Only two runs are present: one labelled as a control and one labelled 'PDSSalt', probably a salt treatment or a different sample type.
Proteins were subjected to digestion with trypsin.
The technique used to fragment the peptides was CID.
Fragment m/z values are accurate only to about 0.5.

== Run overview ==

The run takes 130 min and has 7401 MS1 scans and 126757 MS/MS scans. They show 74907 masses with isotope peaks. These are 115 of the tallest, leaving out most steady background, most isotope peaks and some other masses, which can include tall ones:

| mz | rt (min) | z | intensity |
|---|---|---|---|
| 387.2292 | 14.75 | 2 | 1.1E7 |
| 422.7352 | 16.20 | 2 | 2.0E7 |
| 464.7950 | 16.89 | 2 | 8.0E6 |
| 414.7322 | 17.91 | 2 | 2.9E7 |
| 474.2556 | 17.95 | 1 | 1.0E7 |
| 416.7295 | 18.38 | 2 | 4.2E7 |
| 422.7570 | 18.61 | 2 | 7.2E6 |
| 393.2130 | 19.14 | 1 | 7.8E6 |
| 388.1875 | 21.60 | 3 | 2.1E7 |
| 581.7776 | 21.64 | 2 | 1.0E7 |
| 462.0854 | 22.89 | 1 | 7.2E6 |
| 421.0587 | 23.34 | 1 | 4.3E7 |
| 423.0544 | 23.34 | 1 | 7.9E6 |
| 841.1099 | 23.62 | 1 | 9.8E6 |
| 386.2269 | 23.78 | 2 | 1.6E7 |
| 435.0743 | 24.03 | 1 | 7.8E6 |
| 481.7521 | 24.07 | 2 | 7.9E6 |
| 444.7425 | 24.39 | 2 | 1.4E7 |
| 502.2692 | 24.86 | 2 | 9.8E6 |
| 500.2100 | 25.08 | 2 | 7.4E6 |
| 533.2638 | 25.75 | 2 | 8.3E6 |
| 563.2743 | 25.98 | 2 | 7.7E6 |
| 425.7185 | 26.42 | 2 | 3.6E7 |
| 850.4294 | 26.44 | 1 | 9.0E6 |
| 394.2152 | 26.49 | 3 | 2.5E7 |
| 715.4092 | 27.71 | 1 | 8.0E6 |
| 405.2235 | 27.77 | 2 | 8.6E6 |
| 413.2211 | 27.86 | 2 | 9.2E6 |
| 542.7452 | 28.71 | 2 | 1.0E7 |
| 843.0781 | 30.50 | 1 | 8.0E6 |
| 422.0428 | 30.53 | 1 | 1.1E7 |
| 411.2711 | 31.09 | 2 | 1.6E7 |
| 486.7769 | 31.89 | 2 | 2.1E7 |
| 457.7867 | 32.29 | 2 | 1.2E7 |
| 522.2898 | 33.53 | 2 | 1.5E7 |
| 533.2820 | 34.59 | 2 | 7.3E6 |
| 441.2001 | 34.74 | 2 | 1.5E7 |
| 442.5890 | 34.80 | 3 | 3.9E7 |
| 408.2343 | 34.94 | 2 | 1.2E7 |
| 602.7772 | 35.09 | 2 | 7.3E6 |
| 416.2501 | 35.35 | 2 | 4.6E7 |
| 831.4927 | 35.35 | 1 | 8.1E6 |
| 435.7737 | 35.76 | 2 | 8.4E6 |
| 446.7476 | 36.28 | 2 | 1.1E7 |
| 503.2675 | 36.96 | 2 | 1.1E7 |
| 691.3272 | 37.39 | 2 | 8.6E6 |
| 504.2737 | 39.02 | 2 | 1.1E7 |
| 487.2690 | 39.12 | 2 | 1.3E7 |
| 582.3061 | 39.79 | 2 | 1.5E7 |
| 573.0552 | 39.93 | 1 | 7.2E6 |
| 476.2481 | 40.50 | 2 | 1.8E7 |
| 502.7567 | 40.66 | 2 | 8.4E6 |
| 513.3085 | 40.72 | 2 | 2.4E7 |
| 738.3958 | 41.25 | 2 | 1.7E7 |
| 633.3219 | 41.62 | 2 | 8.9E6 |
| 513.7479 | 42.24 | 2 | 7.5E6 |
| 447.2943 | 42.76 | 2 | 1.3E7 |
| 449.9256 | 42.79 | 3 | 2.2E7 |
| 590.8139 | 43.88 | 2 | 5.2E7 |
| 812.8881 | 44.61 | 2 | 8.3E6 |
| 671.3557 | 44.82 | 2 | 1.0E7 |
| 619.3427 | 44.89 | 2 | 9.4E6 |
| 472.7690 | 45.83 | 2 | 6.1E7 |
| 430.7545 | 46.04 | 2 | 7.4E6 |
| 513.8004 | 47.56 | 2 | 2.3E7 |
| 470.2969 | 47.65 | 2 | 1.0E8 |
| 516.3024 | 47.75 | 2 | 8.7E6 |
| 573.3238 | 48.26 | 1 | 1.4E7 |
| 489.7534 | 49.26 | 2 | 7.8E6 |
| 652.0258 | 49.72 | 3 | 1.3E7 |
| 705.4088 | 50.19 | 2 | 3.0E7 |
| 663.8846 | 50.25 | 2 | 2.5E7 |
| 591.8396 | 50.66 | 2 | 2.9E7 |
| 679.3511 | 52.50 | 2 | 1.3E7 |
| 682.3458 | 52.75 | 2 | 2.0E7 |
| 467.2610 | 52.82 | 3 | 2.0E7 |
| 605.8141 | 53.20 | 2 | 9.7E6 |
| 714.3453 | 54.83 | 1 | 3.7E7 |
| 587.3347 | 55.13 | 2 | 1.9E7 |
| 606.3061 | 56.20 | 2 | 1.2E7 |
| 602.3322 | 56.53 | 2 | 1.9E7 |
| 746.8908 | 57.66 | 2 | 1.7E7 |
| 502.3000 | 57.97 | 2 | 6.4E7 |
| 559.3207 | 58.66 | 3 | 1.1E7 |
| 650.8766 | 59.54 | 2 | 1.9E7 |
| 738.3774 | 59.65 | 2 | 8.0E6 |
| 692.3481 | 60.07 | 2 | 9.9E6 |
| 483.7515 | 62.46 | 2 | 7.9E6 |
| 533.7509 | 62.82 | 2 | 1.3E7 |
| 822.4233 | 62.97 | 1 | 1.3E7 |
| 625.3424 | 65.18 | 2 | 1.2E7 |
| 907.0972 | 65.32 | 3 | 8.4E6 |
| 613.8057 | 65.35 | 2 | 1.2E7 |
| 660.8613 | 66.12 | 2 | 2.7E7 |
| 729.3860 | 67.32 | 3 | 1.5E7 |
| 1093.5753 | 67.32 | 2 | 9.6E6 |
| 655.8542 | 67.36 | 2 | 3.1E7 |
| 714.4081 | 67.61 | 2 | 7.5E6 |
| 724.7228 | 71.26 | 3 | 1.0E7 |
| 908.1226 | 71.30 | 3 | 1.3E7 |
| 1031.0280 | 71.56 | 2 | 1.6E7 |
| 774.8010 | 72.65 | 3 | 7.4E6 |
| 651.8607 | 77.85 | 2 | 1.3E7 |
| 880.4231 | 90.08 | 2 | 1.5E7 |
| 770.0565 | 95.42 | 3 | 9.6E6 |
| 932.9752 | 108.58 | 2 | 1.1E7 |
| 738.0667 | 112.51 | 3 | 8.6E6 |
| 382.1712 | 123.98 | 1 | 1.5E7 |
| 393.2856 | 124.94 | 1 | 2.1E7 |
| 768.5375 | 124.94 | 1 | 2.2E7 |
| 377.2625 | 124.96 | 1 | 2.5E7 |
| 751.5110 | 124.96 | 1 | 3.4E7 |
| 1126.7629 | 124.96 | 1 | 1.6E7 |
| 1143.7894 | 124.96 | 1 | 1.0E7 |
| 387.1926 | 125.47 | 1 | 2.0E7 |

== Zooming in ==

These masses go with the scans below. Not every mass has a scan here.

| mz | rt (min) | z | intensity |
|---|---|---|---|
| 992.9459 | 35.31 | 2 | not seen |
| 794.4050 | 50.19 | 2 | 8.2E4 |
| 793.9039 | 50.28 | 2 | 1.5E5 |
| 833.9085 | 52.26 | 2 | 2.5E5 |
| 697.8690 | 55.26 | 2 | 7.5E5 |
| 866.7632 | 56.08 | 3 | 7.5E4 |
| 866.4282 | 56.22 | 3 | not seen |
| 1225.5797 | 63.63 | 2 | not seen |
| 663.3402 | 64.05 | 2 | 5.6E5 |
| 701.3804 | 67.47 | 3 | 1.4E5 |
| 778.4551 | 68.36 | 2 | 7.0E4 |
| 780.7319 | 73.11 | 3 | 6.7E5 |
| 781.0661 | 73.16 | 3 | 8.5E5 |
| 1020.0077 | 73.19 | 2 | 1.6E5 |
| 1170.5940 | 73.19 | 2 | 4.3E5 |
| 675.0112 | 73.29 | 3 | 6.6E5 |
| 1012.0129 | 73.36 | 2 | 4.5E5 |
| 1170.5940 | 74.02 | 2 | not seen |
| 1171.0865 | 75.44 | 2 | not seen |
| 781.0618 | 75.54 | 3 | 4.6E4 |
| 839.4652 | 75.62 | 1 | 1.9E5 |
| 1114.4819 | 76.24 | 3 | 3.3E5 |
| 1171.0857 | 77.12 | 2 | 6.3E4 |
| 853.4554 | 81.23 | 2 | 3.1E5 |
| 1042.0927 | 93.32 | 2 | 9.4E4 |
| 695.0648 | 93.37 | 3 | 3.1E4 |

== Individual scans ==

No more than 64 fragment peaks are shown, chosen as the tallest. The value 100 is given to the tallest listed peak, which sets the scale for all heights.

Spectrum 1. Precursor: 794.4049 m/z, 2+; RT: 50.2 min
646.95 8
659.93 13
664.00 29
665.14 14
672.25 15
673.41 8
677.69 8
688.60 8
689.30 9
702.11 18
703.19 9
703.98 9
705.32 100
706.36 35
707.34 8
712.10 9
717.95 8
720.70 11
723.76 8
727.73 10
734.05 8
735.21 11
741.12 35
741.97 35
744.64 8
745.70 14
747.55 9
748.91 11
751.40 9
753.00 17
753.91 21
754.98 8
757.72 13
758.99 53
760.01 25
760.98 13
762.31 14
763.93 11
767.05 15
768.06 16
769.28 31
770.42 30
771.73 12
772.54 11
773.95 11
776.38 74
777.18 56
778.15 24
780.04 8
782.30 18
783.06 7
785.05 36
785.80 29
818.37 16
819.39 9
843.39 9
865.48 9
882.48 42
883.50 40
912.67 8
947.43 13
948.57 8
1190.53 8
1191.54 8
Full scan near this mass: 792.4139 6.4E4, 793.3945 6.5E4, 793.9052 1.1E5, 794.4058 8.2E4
Call: AIVLDQELPSSSDGR at M+1
P(correct): 75%
Annotation: 705.32: y7, 882.48: b8, 785.05: p-H2O^2, 706.36: y7 M+1, 769.28: b7, 818.37: y8, 947.43: y9, 819.39: y8 M+1, 751.40: b7-H2O, 865.48: b8-NH3, 1190.53: y11, 948.57: y9 M+1, 1191.54: y11 M+1

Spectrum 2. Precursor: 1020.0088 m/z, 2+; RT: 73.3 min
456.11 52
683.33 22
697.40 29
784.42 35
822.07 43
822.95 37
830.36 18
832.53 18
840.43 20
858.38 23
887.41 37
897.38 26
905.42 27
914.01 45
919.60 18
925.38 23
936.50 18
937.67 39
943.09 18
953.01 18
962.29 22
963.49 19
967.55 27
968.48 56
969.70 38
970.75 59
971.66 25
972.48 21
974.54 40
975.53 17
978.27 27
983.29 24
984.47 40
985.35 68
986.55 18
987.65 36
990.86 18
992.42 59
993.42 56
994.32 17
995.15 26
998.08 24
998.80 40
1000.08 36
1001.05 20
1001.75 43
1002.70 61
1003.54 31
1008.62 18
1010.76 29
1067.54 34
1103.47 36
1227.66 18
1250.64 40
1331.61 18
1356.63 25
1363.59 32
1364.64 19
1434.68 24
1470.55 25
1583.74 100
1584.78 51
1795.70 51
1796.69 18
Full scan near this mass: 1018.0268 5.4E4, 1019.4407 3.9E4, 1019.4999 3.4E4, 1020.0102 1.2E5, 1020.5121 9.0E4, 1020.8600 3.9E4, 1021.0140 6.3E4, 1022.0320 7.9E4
Call: LVYQTALM[Oxidation]ESGFNLPDPK
P(correct): 99%
Annotation: 1583.74: b14, 456.11: y4, 1584.78: b14 M+1, 1795.70: b16, 914.01: y16^2, 1250.64: y11, 974.54: y9, 887.41: y8, 1103.47: y10, 1363.59: y12, 1010.76: p-H2O^2, 1356.63: b12, 1470.55: b13, 1434.68: y13, 683.33: y6, 1364.64: y12 M+1, 919.60: b8-NH3, 832.53: y15^2, 830.36: y7, 936.50: b8, 1796.69: b16 M+1, 975.53: y9 M+1

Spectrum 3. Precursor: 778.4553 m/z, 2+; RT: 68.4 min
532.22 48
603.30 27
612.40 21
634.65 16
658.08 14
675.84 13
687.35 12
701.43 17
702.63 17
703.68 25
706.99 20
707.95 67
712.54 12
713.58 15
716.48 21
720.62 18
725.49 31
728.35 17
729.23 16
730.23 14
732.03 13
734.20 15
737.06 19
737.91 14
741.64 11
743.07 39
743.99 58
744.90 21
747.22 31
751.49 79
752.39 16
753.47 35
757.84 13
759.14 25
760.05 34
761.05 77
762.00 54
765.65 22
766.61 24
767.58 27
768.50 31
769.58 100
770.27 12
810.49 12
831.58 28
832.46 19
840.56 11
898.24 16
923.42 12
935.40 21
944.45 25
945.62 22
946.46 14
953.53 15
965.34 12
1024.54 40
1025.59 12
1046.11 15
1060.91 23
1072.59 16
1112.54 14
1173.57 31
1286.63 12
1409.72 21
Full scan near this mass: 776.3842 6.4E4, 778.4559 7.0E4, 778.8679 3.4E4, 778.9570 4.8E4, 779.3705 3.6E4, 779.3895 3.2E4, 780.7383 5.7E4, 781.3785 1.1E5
Call: GLVITQLDLASQGLK
P(correct): 99%
Annotation: 769.58: p-H2O^2, 532.22: y5, 1024.54: b10, 725.49: b7, 1173.57: y11, 603.30: y6, 944.45: y9, 1409.72: b14, 716.48: y7, 612.40: b6, 935.40: b9-H2O, 1072.59: y10, 953.53: b9, 1025.59: b10 M+1, 1286.63: y12, 840.56: b8

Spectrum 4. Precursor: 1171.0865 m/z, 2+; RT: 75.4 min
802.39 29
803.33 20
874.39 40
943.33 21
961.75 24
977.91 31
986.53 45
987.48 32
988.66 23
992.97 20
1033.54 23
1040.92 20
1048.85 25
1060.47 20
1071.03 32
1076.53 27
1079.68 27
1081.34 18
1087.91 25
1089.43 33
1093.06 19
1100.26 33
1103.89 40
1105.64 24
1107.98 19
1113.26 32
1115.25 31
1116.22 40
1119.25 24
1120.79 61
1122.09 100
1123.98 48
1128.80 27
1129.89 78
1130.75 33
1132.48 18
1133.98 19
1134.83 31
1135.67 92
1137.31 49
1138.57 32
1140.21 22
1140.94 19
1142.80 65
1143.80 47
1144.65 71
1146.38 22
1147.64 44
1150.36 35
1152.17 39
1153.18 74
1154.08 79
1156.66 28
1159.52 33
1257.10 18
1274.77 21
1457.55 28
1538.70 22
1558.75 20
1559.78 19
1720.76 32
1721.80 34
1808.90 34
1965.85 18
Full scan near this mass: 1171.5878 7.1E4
Call: YNAALSYTNQDLIASLNLN[Deamidated]NK
P(correct): 35%
Could also be: YNAALSYTNQDLIASLN[Deamidated]LNNK, 25%; YNAALSYTNQDLIASLNLNN[Deamidated]K, 25%
The site of the modification is ambiguous.
Annotation (first sequence): 874.39: y8, 1808.90: y16, 1089.43: y20^2, 1720.76: b16-H2O, 1457.55: y13, 961.75: y17^2, 1538.70: b14, 1558.75: y14, 1559.78: y14 M+1, 1965.85: b18

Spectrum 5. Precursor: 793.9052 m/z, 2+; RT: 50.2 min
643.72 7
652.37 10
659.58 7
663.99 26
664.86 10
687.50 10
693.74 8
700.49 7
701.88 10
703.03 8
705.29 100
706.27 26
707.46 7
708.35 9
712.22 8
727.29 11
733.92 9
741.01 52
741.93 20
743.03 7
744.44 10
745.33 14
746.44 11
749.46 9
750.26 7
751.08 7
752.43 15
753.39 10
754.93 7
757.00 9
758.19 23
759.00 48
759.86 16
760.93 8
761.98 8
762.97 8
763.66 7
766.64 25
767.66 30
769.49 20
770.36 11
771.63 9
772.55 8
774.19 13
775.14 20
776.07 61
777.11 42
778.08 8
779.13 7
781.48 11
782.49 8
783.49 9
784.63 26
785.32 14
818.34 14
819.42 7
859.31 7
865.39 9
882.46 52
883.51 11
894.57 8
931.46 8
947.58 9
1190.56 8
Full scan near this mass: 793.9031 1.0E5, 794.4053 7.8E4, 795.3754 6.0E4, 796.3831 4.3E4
Call: AIVLDQELPSSSDGR
P(correct): 99%
Annotation: 705.29: y7, 882.46: b8, 706.27: y7 M+1, 769.49: b7, 752.43: b7-NH3, 818.34: y8, 883.51: b8 M+1, 770.36: b7 M+1, 652.37: y12^2, 701.88: y13^2, 753.39: b7-NH3 M+1, 947.58: y9, 865.39: b8-NH3, 1190.56: y11, 819.42: y8 M+1

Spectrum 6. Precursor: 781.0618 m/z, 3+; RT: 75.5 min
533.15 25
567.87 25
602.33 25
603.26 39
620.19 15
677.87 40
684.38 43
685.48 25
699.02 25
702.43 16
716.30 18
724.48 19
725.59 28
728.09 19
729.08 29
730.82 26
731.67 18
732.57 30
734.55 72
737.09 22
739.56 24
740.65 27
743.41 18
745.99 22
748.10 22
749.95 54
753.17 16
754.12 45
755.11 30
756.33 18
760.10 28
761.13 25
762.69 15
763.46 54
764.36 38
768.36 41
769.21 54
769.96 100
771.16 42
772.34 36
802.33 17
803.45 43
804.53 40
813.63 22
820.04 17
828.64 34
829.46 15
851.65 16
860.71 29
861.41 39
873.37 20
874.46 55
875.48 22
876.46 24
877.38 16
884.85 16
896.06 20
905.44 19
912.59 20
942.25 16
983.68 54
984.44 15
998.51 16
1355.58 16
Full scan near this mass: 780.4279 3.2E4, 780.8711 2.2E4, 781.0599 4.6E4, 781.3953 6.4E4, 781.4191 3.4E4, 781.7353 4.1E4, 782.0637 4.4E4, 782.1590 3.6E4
Call: YNAALSYTNQDLIASLNLN[Deamidated]NK
P(correct): 40%
Could also be: YNAALSYTNQDLIASLNLNN[Deamidated]K, 35%; YNAALSYTNQDLIASLN[Deamidated]LNNK, 15%
The site of the modification is ambiguous.
Annotation (first sequence): 769.96: b14^2, 734.55: b13^2, 874.46: y8, 983.68: b18^2, 803.45: y7, 677.87: b12^2, 861.41: y15^2, 603.26: y5, 725.59: b13-H2O^2, 533.15: b5, 602.33: b6-H2O, 813.63: b15^2, 875.48: y8 M+1, 905.44: y16^2, 716.30: y6, 998.51: b9, 620.19: b6

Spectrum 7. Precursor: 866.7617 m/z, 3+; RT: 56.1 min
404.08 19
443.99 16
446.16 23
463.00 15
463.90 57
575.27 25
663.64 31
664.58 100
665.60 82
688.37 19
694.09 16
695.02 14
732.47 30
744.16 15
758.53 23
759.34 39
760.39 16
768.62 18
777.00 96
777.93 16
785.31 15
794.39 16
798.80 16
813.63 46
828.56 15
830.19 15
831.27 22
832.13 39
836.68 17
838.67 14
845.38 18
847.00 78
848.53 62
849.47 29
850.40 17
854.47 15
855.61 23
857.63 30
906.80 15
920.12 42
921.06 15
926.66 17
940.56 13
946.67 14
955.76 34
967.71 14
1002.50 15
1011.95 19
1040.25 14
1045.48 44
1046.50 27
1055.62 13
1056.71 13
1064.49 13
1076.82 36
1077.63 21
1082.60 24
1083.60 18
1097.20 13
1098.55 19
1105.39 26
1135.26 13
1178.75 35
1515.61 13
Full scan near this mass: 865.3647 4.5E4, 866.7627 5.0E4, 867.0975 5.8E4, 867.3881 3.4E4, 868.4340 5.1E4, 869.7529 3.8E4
Call: YPTGTHTSTVPEDEPLLALEGNQK at M+1
P(correct): 99%
Annotation: 777.00: y14^2, 1045.48: b10, 920.12: b17^2, 759.34: y7, 1076.82: b20^2, 955.76: b18^2, 663.64: y12^2, 1046.50: b10 M+1, 575.27: y5, 1082.60: y10, 446.16: y4, 758.53: b14^2, 1011.95: b19^2, 688.37: y6, 845.38: b8, 1083.60: y10 M+1, 694.09: b13^2, 760.39: y7 M+1, 854.47: y8-H2O or b16-H2O^2, 946.67: b18-H2O^2, 1515.61: b14

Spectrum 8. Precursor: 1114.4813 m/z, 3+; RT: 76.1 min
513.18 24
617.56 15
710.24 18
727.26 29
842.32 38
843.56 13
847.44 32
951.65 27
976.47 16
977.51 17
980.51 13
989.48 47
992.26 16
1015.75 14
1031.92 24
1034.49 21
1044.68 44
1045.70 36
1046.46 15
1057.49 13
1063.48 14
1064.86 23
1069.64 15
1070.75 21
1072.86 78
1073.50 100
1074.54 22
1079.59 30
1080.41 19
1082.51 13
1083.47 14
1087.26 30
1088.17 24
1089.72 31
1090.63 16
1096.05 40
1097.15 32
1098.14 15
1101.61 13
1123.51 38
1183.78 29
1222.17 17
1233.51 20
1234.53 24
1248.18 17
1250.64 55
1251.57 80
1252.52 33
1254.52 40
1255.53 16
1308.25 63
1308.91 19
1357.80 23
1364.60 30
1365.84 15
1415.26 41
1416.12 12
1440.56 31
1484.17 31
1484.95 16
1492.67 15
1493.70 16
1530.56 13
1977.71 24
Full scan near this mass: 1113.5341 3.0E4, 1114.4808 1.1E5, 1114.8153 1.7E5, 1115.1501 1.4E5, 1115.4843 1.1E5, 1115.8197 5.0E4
Call: LNEGVDVDGPEEGEGDSDYIQFEDEDIDKI
P(correct): 90%
Annotation: 1251.57: y10, 1308.25: y23^2, 1250.64: y22^2, 989.48: b19^2, 1044.68: y18^2, 1415.26: y25^2, 1254.52: b12, 842.32: b8, 1123.51: y9, 1252.52: y10 M+1, 847.44: y7, 1440.56: b14, 1484.17: b27^2, 1364.60: y11, 1183.78: b22^2, 727.26: b7, 951.65: y16^2, 1234.53: y10-NH3, 513.18: b5, 1977.71: b19, 1357.80: y24^2, 1233.51: y10-H2O, 710.24: b7-NH3, 1248.18: b23^2, 1222.17: y21^2, 1255.53: b12 M+1, 976.47: y8, 1015.75: y17^2, 980.51: b19-H2O^2

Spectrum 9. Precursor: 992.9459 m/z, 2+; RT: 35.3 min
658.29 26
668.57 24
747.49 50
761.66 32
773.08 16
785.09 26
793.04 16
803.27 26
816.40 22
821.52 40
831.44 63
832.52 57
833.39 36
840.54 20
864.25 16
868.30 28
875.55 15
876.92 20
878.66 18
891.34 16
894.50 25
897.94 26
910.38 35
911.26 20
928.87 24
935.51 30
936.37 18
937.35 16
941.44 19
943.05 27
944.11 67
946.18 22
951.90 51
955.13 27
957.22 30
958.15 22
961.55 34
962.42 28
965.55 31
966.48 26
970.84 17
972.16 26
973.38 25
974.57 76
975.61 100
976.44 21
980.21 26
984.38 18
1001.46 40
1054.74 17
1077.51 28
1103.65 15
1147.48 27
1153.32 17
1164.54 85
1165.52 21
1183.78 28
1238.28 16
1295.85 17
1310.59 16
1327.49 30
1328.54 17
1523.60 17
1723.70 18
Call: TADEQLYSDSQGNNTVSR
P(correct): 99%
Annotation: 1164.54: y11, 747.49: y7, 821.52: b7, 1327.49: y12, 1077.51: y10, 1147.48: y11-NH3, 803.27: b7-H2O, 658.29: b6, 785.09: y14^2, 1165.52: y11 M+1, 1723.70: b16, 1523.60: b14, 1328.54: y12 M+1, 891.34: b8-NH3, 1310.59: y12-NH3, 875.55: y8

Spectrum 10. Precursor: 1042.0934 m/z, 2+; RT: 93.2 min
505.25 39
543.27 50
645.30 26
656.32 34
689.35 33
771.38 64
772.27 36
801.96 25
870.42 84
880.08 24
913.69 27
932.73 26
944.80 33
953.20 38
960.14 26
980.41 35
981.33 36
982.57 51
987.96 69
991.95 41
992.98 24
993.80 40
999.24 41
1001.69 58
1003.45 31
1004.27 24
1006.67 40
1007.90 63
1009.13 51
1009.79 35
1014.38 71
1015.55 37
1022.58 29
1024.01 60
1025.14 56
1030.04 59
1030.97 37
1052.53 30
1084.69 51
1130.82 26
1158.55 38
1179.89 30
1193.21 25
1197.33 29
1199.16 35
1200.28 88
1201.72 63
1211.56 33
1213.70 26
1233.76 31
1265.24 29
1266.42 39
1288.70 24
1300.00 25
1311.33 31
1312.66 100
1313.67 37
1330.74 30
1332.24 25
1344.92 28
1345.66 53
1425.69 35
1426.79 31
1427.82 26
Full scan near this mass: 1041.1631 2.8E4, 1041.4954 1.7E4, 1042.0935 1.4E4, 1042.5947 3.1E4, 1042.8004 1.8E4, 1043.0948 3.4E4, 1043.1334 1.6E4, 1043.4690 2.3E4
Call: IFSPNVIDITLVDLPGITR
P(correct): 90%
Annotation: 1312.66: y12, 870.42: y8, 771.38: y7 or b7, 1084.69: y10, 543.27: y5, 1313.67: y12 M+1, 1425.69: y13, 656.32: y6, 1426.79: y13 M+1, 1213.70: b11

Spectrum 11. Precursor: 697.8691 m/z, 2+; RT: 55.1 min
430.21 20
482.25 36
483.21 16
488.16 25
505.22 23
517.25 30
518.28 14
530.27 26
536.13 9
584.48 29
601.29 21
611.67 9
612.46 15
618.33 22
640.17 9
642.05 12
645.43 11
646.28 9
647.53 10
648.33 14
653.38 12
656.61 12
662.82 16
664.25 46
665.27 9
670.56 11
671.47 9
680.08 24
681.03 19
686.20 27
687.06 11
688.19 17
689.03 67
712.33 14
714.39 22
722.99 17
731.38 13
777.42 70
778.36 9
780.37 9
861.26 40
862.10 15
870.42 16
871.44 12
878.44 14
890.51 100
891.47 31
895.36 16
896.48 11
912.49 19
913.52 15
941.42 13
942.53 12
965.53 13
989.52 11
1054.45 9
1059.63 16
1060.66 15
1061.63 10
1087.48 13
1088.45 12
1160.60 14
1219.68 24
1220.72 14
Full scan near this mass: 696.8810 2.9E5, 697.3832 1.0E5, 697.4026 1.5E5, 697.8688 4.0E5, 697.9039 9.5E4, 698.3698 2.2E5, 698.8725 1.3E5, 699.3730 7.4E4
Call: YAGNVIIFSPDAK
P(correct): 99%
Annotation: 890.51: y8, 777.42: y7, 689.03: p-H2O^2, 664.25: y6, 891.47: y8 M+1, 517.25: y5, 488.16: b5-NH3, 505.22: b5, 714.39: b7-NH3, 618.33: b6, 601.29: b6-NH3, 430.21: y4, 878.44: b8, 1160.60: y11, 731.38: b7, 965.53: b9, 989.52: y9, 665.27: y6 M+1, 778.36: y7 M+1

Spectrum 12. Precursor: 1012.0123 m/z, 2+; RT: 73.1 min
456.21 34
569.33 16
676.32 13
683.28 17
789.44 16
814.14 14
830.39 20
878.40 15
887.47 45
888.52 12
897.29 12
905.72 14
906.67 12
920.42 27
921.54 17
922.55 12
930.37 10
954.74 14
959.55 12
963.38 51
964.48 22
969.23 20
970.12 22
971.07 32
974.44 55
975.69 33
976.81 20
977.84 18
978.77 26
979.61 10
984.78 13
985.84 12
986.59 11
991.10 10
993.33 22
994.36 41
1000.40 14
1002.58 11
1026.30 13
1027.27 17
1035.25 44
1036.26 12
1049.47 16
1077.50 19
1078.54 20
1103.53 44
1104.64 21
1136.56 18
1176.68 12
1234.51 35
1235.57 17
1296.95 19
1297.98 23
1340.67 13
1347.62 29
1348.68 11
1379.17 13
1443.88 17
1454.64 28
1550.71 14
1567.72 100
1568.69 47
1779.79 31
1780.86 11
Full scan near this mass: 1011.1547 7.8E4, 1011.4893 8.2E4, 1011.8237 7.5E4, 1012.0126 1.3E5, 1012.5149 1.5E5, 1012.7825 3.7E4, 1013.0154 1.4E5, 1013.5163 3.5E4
Relative to scan 2, this peptide measures about 15.99 Da lighter. The peaks in common include that scan's y4, y6, y7, y8, y9 and y10. Shifted by that mass: that scan's b8 to 920.42, b12 to 1340.67, b13 to 1454.64, b14 to 1567.72, b16 to 1779.79.
Call: LVYQTALMESGFNLPDPK
P(correct): 99%
Annotation: 1567.72: b14, 974.44: y9, 1568.69: b14 M+1, 887.47: y8, 1103.53: y10, 1234.51: y11, 456.21: y4, 1779.79: b16, 1347.62: y12, 1454.64: b13, 920.42: b8, 1104.64: y10 M+1, 830.39: y7, 1136.56: b10, 1235.57: y11 M+1, 683.28: y6, 921.54: b8 M+1, 569.33: y5, 789.44: b7, 1049.47: b9, 1550.71: b14-NH3, 1340.67: b12, 676.32: b6, 888.52: y8 M+1, 1780.86: b16 M+1, 1348.68: y12 M+1

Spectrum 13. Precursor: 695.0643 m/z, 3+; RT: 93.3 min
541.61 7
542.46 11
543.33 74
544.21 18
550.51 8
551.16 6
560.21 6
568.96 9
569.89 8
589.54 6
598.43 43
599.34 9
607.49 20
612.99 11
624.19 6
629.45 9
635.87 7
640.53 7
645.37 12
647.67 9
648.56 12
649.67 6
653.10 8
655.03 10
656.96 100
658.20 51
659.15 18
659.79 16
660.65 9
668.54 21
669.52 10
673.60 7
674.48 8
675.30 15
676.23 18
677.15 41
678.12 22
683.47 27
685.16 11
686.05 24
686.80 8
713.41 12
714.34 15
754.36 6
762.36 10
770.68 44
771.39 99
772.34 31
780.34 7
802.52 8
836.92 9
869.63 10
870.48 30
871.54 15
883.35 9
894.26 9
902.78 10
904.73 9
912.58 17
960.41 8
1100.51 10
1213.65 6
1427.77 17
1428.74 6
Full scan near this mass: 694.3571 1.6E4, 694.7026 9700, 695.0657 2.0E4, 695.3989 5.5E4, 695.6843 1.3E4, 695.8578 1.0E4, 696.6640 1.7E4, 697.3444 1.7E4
Same neutral mass as scan 10, in a different charge state and at about the same time. Recurring here: that scan's b11, y5 and y8.
Call: IFSPNVIDITLVDLPGITR
P(correct): 90%
Annotation: 656.96: y12^2 or b12^2, 771.39: y7 or b7, 543.33: y5, 770.68: b14^2, 598.43: b11-H2O^2, 870.48: y8, 607.49: b11^2, 544.21: y5 M+1, 1427.77: b13, 714.34: b13^2, 871.54: y8 M+1, 713.41: y13^2, 1100.51: b10, 904.73: b17^2, 1213.65: b11, 1428.74: b13 M+1

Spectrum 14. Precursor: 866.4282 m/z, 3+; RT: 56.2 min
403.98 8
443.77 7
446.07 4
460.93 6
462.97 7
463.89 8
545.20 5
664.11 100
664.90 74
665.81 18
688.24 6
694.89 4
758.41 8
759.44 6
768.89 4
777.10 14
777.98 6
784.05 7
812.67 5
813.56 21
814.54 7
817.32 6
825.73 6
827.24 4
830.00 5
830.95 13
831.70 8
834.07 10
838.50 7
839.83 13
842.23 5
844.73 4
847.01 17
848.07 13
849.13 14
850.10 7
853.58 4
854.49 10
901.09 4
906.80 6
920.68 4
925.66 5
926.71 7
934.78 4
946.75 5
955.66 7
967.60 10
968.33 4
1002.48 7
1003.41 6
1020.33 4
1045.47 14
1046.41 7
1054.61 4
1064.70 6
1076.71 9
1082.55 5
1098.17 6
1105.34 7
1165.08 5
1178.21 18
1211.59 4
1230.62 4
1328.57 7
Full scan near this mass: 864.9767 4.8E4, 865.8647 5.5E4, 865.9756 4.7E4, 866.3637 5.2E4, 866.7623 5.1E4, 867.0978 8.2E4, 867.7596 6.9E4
Call: YPTGTHTSTVPEDEPLLALEGNQK
P(correct): 90%
Annotation: 664.11: y12^2, 777.10: y14^2, 1045.47: b10, 854.49: y8-H2O or b16-H2O^2, 967.60: y9-H2O, 1076.71: b20^2, 955.66: b18^2, 1046.41: b10 M+1, 1064.70: y10-H2O, 688.24: y6, 1082.55: y10, 1211.59: y11

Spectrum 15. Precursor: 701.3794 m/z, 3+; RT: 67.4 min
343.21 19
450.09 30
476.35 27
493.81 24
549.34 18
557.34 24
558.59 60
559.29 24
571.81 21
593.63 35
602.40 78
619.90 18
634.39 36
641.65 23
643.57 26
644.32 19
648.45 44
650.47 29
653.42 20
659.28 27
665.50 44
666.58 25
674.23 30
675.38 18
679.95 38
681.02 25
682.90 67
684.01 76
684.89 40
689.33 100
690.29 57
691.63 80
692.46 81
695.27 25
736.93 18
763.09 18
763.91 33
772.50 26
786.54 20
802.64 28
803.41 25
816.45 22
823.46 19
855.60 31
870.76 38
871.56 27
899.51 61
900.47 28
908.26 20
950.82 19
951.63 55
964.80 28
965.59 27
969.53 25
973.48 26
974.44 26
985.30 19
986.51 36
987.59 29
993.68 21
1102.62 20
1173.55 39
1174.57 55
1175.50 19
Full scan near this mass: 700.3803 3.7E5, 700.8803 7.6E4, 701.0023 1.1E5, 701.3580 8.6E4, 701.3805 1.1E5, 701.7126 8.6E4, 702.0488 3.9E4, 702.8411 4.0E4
Call: RLEVEGLTAFSPIDQASLR
P(correct): 99%
Annotation: 689.33: y6, 602.40: b11^2, 899.51: y8, 690.29: y6 M+1, 986.51: y9, 855.60: b16-H2O^2, 450.09: b8^2 or y8^2, 987.59: y9 M+1, 900.47: y8 M+1, 964.80: b18^2 or y18-H2O^2, 476.35: b9-H2O^2, 973.48: y18^2, 969.53: b9, 557.34: y5-NH3, 493.81: y9^2, 908.26: b17^2 or y17-H2O^2, 653.42: y12^2

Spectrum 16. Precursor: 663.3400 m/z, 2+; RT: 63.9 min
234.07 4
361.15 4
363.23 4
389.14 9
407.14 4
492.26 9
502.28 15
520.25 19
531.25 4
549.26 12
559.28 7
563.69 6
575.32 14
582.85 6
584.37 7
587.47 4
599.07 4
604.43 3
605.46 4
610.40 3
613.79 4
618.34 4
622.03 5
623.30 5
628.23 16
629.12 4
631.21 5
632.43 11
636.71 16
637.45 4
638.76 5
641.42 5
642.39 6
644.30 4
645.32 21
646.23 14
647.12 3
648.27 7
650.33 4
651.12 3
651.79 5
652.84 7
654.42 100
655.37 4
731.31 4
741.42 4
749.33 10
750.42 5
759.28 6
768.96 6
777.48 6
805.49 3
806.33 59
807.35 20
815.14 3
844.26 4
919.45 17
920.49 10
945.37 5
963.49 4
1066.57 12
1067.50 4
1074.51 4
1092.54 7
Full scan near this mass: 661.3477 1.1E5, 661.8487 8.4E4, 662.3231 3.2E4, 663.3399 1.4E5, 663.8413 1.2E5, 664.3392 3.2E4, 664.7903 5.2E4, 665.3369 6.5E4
Call: TGTFIGSLWESK
P(correct): 99%
Annotation: 654.42: p-H2O^2, 806.33: y7, 645.32: y5-NH3, 807.35: y7 M+1, 520.25: b5, 919.45: y8, 502.28: b5-H2O, 575.32: y10-H2O^2, 1066.57: y9, 549.26: y4, 749.33: y6, 920.49: y8 M+1, 389.14: b4-H2O, 492.26: a5, 1092.54: b10, 559.28: b6-H2O, 584.37: y10^2, 777.48: b8, 750.42: y6 M+1, 363.23: y3, 407.14: b4, 731.31: y6-H2O, 234.07: y2, 531.25: y4-H2O, 963.49: b9, 644.30: y5-H2O, 1074.51: b10-H2O, 1067.50: y9 M+1

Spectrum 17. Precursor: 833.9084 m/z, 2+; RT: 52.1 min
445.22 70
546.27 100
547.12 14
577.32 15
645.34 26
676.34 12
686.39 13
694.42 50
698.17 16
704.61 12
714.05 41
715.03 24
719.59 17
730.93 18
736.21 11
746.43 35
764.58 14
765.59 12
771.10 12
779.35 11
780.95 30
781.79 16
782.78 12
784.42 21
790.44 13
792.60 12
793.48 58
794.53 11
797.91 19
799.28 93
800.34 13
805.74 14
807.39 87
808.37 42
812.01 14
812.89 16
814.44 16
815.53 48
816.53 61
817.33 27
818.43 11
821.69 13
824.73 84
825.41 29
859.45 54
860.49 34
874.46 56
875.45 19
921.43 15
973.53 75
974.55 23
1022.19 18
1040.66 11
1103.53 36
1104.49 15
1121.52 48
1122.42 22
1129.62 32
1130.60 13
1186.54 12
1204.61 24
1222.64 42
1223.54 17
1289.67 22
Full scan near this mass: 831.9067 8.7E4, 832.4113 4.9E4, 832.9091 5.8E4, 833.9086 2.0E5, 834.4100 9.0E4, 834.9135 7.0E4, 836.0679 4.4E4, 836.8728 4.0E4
Call: YDVC[Carbamidomethyl]GVVQTVTPNSK
P(correct): 99%
Annotation: 546.27: y5, 824.73: p-H2O^2, 973.53: y9, 445.22: y4, 793.48: b7, 874.46: y8, 694.42: b6, 1121.52: b10, 1222.64: b11, 1103.53: b10-H2O, 746.43: y7, 1129.62: y11, 645.34: y6, 1204.61: b11-H2O, 974.55: y9 M+1, 1122.42: b10 M+1, 1289.67: y12, 875.45: y8 M+1, 1223.54: b11 M+1, 921.43: b8, 547.12: y5 M+1, 1130.60: y11 M+1, 676.34: b6-H2O, 794.53: b7 M+1

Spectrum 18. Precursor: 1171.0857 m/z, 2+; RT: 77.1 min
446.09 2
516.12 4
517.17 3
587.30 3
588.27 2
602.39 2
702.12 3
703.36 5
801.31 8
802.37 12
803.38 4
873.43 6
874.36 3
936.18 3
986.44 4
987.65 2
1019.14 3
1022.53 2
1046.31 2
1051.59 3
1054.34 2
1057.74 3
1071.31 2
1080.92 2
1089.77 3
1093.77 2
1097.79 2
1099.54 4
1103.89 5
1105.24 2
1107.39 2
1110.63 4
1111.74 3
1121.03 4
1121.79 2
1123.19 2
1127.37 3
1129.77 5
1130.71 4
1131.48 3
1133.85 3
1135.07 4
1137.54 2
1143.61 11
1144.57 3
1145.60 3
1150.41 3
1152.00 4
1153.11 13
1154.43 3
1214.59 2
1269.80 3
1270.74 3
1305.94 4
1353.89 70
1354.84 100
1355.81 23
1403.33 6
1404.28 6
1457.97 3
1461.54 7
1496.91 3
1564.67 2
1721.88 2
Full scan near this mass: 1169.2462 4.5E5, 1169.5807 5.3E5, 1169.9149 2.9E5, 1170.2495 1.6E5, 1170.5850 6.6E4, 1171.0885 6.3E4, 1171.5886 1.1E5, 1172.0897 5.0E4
Call: YN[Deamidated]AALSYTNQDLIASLNLNNK
P(correct): 35%
Could also be: YNAALSYTN[Deamidated]QDLIASLNLNNK, 30%; YNAALSYTNQ[Deamidated]DLIASLNLNNK, 15%
The site of the modification is ambiguous.
Annotation (first sequence): 802.37: y7, 873.43: y8, 1099.54: y10, 803.38: y7 M+1, 516.12: b5-H2O, 986.44: y9, 1127.37: b10, 874.36: y8 M+1, 1214.59: y11, 1721.88: b16-H2O, 602.39: y5

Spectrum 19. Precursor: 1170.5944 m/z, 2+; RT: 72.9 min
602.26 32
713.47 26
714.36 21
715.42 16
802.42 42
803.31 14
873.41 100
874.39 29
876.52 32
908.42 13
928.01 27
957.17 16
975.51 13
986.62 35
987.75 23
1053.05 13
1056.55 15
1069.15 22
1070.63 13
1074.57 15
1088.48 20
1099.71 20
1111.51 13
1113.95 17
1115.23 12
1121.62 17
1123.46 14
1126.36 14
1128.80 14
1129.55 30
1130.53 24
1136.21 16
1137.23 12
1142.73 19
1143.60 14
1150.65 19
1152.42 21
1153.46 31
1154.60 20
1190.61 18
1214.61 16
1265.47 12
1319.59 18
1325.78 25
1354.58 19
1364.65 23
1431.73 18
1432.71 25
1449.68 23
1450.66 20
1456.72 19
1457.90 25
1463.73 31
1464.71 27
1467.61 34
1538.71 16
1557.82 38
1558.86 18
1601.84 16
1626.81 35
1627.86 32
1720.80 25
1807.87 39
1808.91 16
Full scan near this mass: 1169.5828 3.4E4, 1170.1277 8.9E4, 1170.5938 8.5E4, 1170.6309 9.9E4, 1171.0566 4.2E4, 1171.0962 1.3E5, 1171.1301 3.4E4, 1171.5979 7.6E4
Call: YNAALSYTNQDLIASLNLNNK
P(correct): 99%
Annotation: 873.41: y8, 802.42: y7, 1807.87: y16, 1557.82: y14, 986.62: y9, 1467.61: b13, 602.26: y5, 874.39: y8 M+1, 1720.80: y15, 1449.68: b13-H2O, 987.75: y9 M+1, 1099.71: y10, 1354.58: b12, 1456.72: y13, 1558.86: y14 M+1, 1214.61: y11, 1808.91: y16 M+1, 1538.71: b14, 803.31: y7 M+1, 1126.36: b10

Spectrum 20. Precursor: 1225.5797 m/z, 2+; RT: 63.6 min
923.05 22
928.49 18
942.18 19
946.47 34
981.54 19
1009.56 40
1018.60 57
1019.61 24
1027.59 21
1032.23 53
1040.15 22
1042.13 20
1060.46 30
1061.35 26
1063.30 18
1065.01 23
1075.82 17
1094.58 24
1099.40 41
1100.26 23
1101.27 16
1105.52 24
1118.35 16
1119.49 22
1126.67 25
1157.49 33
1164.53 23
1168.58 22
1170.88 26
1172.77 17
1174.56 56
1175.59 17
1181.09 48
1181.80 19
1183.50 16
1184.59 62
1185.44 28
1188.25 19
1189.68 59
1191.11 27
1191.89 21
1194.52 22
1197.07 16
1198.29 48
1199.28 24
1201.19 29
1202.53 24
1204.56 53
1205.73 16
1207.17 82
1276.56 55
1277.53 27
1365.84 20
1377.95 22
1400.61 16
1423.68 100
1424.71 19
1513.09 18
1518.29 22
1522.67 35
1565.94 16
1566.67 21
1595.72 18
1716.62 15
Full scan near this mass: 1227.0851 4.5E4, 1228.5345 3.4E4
Call: SIVDPSTEVVFSENPDSAAVDSGK
P(correct): 90%
Annotation: 1423.68: y14, 1189.68: y12, 1018.60: y20^2, 1174.56: b11, 1276.56: y13, 1009.56: b10-H2O, 1522.67: y15, 946.47: y10, 1060.46: y11, 1277.53: y13 M+1, 1061.35: y11 M+1, 1027.59: b10, 1424.71: y14 M+1, 928.49: b9, 1175.59: b11 M+1

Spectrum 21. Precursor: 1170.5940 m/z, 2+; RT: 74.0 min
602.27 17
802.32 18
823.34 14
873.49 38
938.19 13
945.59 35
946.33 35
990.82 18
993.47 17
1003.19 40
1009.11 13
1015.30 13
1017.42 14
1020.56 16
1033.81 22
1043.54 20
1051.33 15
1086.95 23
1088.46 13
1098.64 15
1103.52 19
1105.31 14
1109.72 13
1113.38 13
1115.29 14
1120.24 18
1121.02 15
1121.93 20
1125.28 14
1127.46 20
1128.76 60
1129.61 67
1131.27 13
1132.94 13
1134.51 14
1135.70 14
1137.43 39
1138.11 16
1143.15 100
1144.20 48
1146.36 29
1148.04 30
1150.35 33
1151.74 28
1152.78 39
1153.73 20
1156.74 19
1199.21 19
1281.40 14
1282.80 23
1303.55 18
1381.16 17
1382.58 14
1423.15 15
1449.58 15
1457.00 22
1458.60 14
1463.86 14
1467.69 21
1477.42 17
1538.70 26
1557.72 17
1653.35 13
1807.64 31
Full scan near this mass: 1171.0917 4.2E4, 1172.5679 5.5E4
Same precursor as scan 19. Recurring here: scan 19's b13, b14, y7, y8 and y14.
Call: YNAALSYTNQDLIASLNLNNK
P(correct): 90%
Annotation: 873.49: y8, 1538.70: b14, 1467.69: b13, 802.32: y7, 602.27: y5 or b6-H2O, 1557.72: y14

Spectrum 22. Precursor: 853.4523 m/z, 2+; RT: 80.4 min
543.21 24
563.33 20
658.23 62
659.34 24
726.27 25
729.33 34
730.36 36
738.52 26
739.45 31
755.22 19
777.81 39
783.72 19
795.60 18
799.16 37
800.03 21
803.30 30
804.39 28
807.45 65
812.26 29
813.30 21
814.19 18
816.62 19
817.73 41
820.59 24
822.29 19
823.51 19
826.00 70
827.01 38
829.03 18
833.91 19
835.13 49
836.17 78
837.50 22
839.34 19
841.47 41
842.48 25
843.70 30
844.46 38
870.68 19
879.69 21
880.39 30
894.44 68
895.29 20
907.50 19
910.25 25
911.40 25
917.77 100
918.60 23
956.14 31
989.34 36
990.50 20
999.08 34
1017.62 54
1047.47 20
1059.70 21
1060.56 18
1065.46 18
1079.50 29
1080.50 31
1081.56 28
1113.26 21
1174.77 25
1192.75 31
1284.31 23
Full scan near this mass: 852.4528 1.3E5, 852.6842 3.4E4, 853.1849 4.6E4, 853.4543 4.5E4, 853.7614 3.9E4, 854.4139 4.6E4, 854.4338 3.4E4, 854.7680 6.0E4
Call: no peptide assigned

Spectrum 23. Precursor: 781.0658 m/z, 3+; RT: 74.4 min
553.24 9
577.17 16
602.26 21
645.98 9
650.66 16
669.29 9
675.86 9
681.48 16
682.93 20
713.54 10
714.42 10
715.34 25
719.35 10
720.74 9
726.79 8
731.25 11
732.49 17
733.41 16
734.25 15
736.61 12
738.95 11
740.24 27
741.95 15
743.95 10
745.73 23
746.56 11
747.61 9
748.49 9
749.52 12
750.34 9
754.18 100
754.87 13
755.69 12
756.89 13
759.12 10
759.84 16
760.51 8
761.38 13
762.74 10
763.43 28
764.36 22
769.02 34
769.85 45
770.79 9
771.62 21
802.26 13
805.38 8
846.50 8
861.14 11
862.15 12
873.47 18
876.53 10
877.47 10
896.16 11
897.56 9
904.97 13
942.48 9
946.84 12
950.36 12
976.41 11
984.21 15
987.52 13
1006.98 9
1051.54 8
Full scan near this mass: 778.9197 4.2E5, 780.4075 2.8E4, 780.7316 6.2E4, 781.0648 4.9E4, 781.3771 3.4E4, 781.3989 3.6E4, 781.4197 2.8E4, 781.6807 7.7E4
Call: YNAALSYTNQDLIASLNLNNK at M+1
P(correct): 85%
Annotation: 769.85: b14^2, 715.34: y6, 602.26: y5, 873.47: y8, 802.26: y7, 861.14: y15^2 or b16-H2O^2

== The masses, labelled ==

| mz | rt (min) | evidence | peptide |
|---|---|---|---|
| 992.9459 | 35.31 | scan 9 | TADEQLYSDSQGNNTVSR |
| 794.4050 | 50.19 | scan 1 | AIVLDQELPSSSDGR at M+1 (uncertain) |
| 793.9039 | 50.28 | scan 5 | AIVLDQELPSSSDGR |
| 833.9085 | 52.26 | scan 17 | YDVC[Carbamidomethyl]GVVQTVTPNSK |
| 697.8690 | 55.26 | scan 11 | YAGNVIIFSPDAK |
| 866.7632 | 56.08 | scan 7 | YPTGTHTSTVPEDEPLLALEGNQK at M+1 |
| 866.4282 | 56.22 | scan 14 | YPTGTHTSTVPEDEPLLALEGNQK |
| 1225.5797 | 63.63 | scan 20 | SIVDPSTEVVFSENPDSAAVDSGK |
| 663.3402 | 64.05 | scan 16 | TGTFIGSLWESK |
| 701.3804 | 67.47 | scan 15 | RLEVEGLTAFSPIDQASLR |
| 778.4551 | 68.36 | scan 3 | GLVITQLDLASQGLK |
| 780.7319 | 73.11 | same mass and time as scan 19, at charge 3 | YNAALSYTNQDLIASLNLNNK |
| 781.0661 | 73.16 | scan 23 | YNAALSYTNQDLIASLNLNNK at M+1 |
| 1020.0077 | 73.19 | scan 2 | LVYQTALM[Oxidation]ESGFNLPDPK |
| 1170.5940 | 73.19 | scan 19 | YNAALSYTNQDLIASLNLNNK |
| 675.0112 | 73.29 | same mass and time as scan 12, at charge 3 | LVYQTALMESGFNLPDPK |
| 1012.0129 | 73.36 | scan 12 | LVYQTALMESGFNLPDPK |
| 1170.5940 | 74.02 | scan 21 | YNAALSYTNQDLIASLNLNNK |
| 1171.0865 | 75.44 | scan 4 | YNAALSYTNQDLIASLNLN[Deamidated]NK (site uncertain) |
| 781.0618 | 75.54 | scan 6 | YNAALSYTNQDLIASLNLN[Deamidated]NK (site uncertain) |
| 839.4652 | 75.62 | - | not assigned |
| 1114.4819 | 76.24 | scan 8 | LNEGVDVDGPEEGEGDSDYIQFEDEDIDKI |
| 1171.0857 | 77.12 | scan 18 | YN[Deamidated]AALSYTNQDLIASLNLNNK (site uncertain) |
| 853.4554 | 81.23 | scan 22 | not assigned |
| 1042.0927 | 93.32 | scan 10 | IFSPNVIDITLVDLPGITR |
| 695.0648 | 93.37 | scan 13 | IFSPNVIDITLVDLPGITR |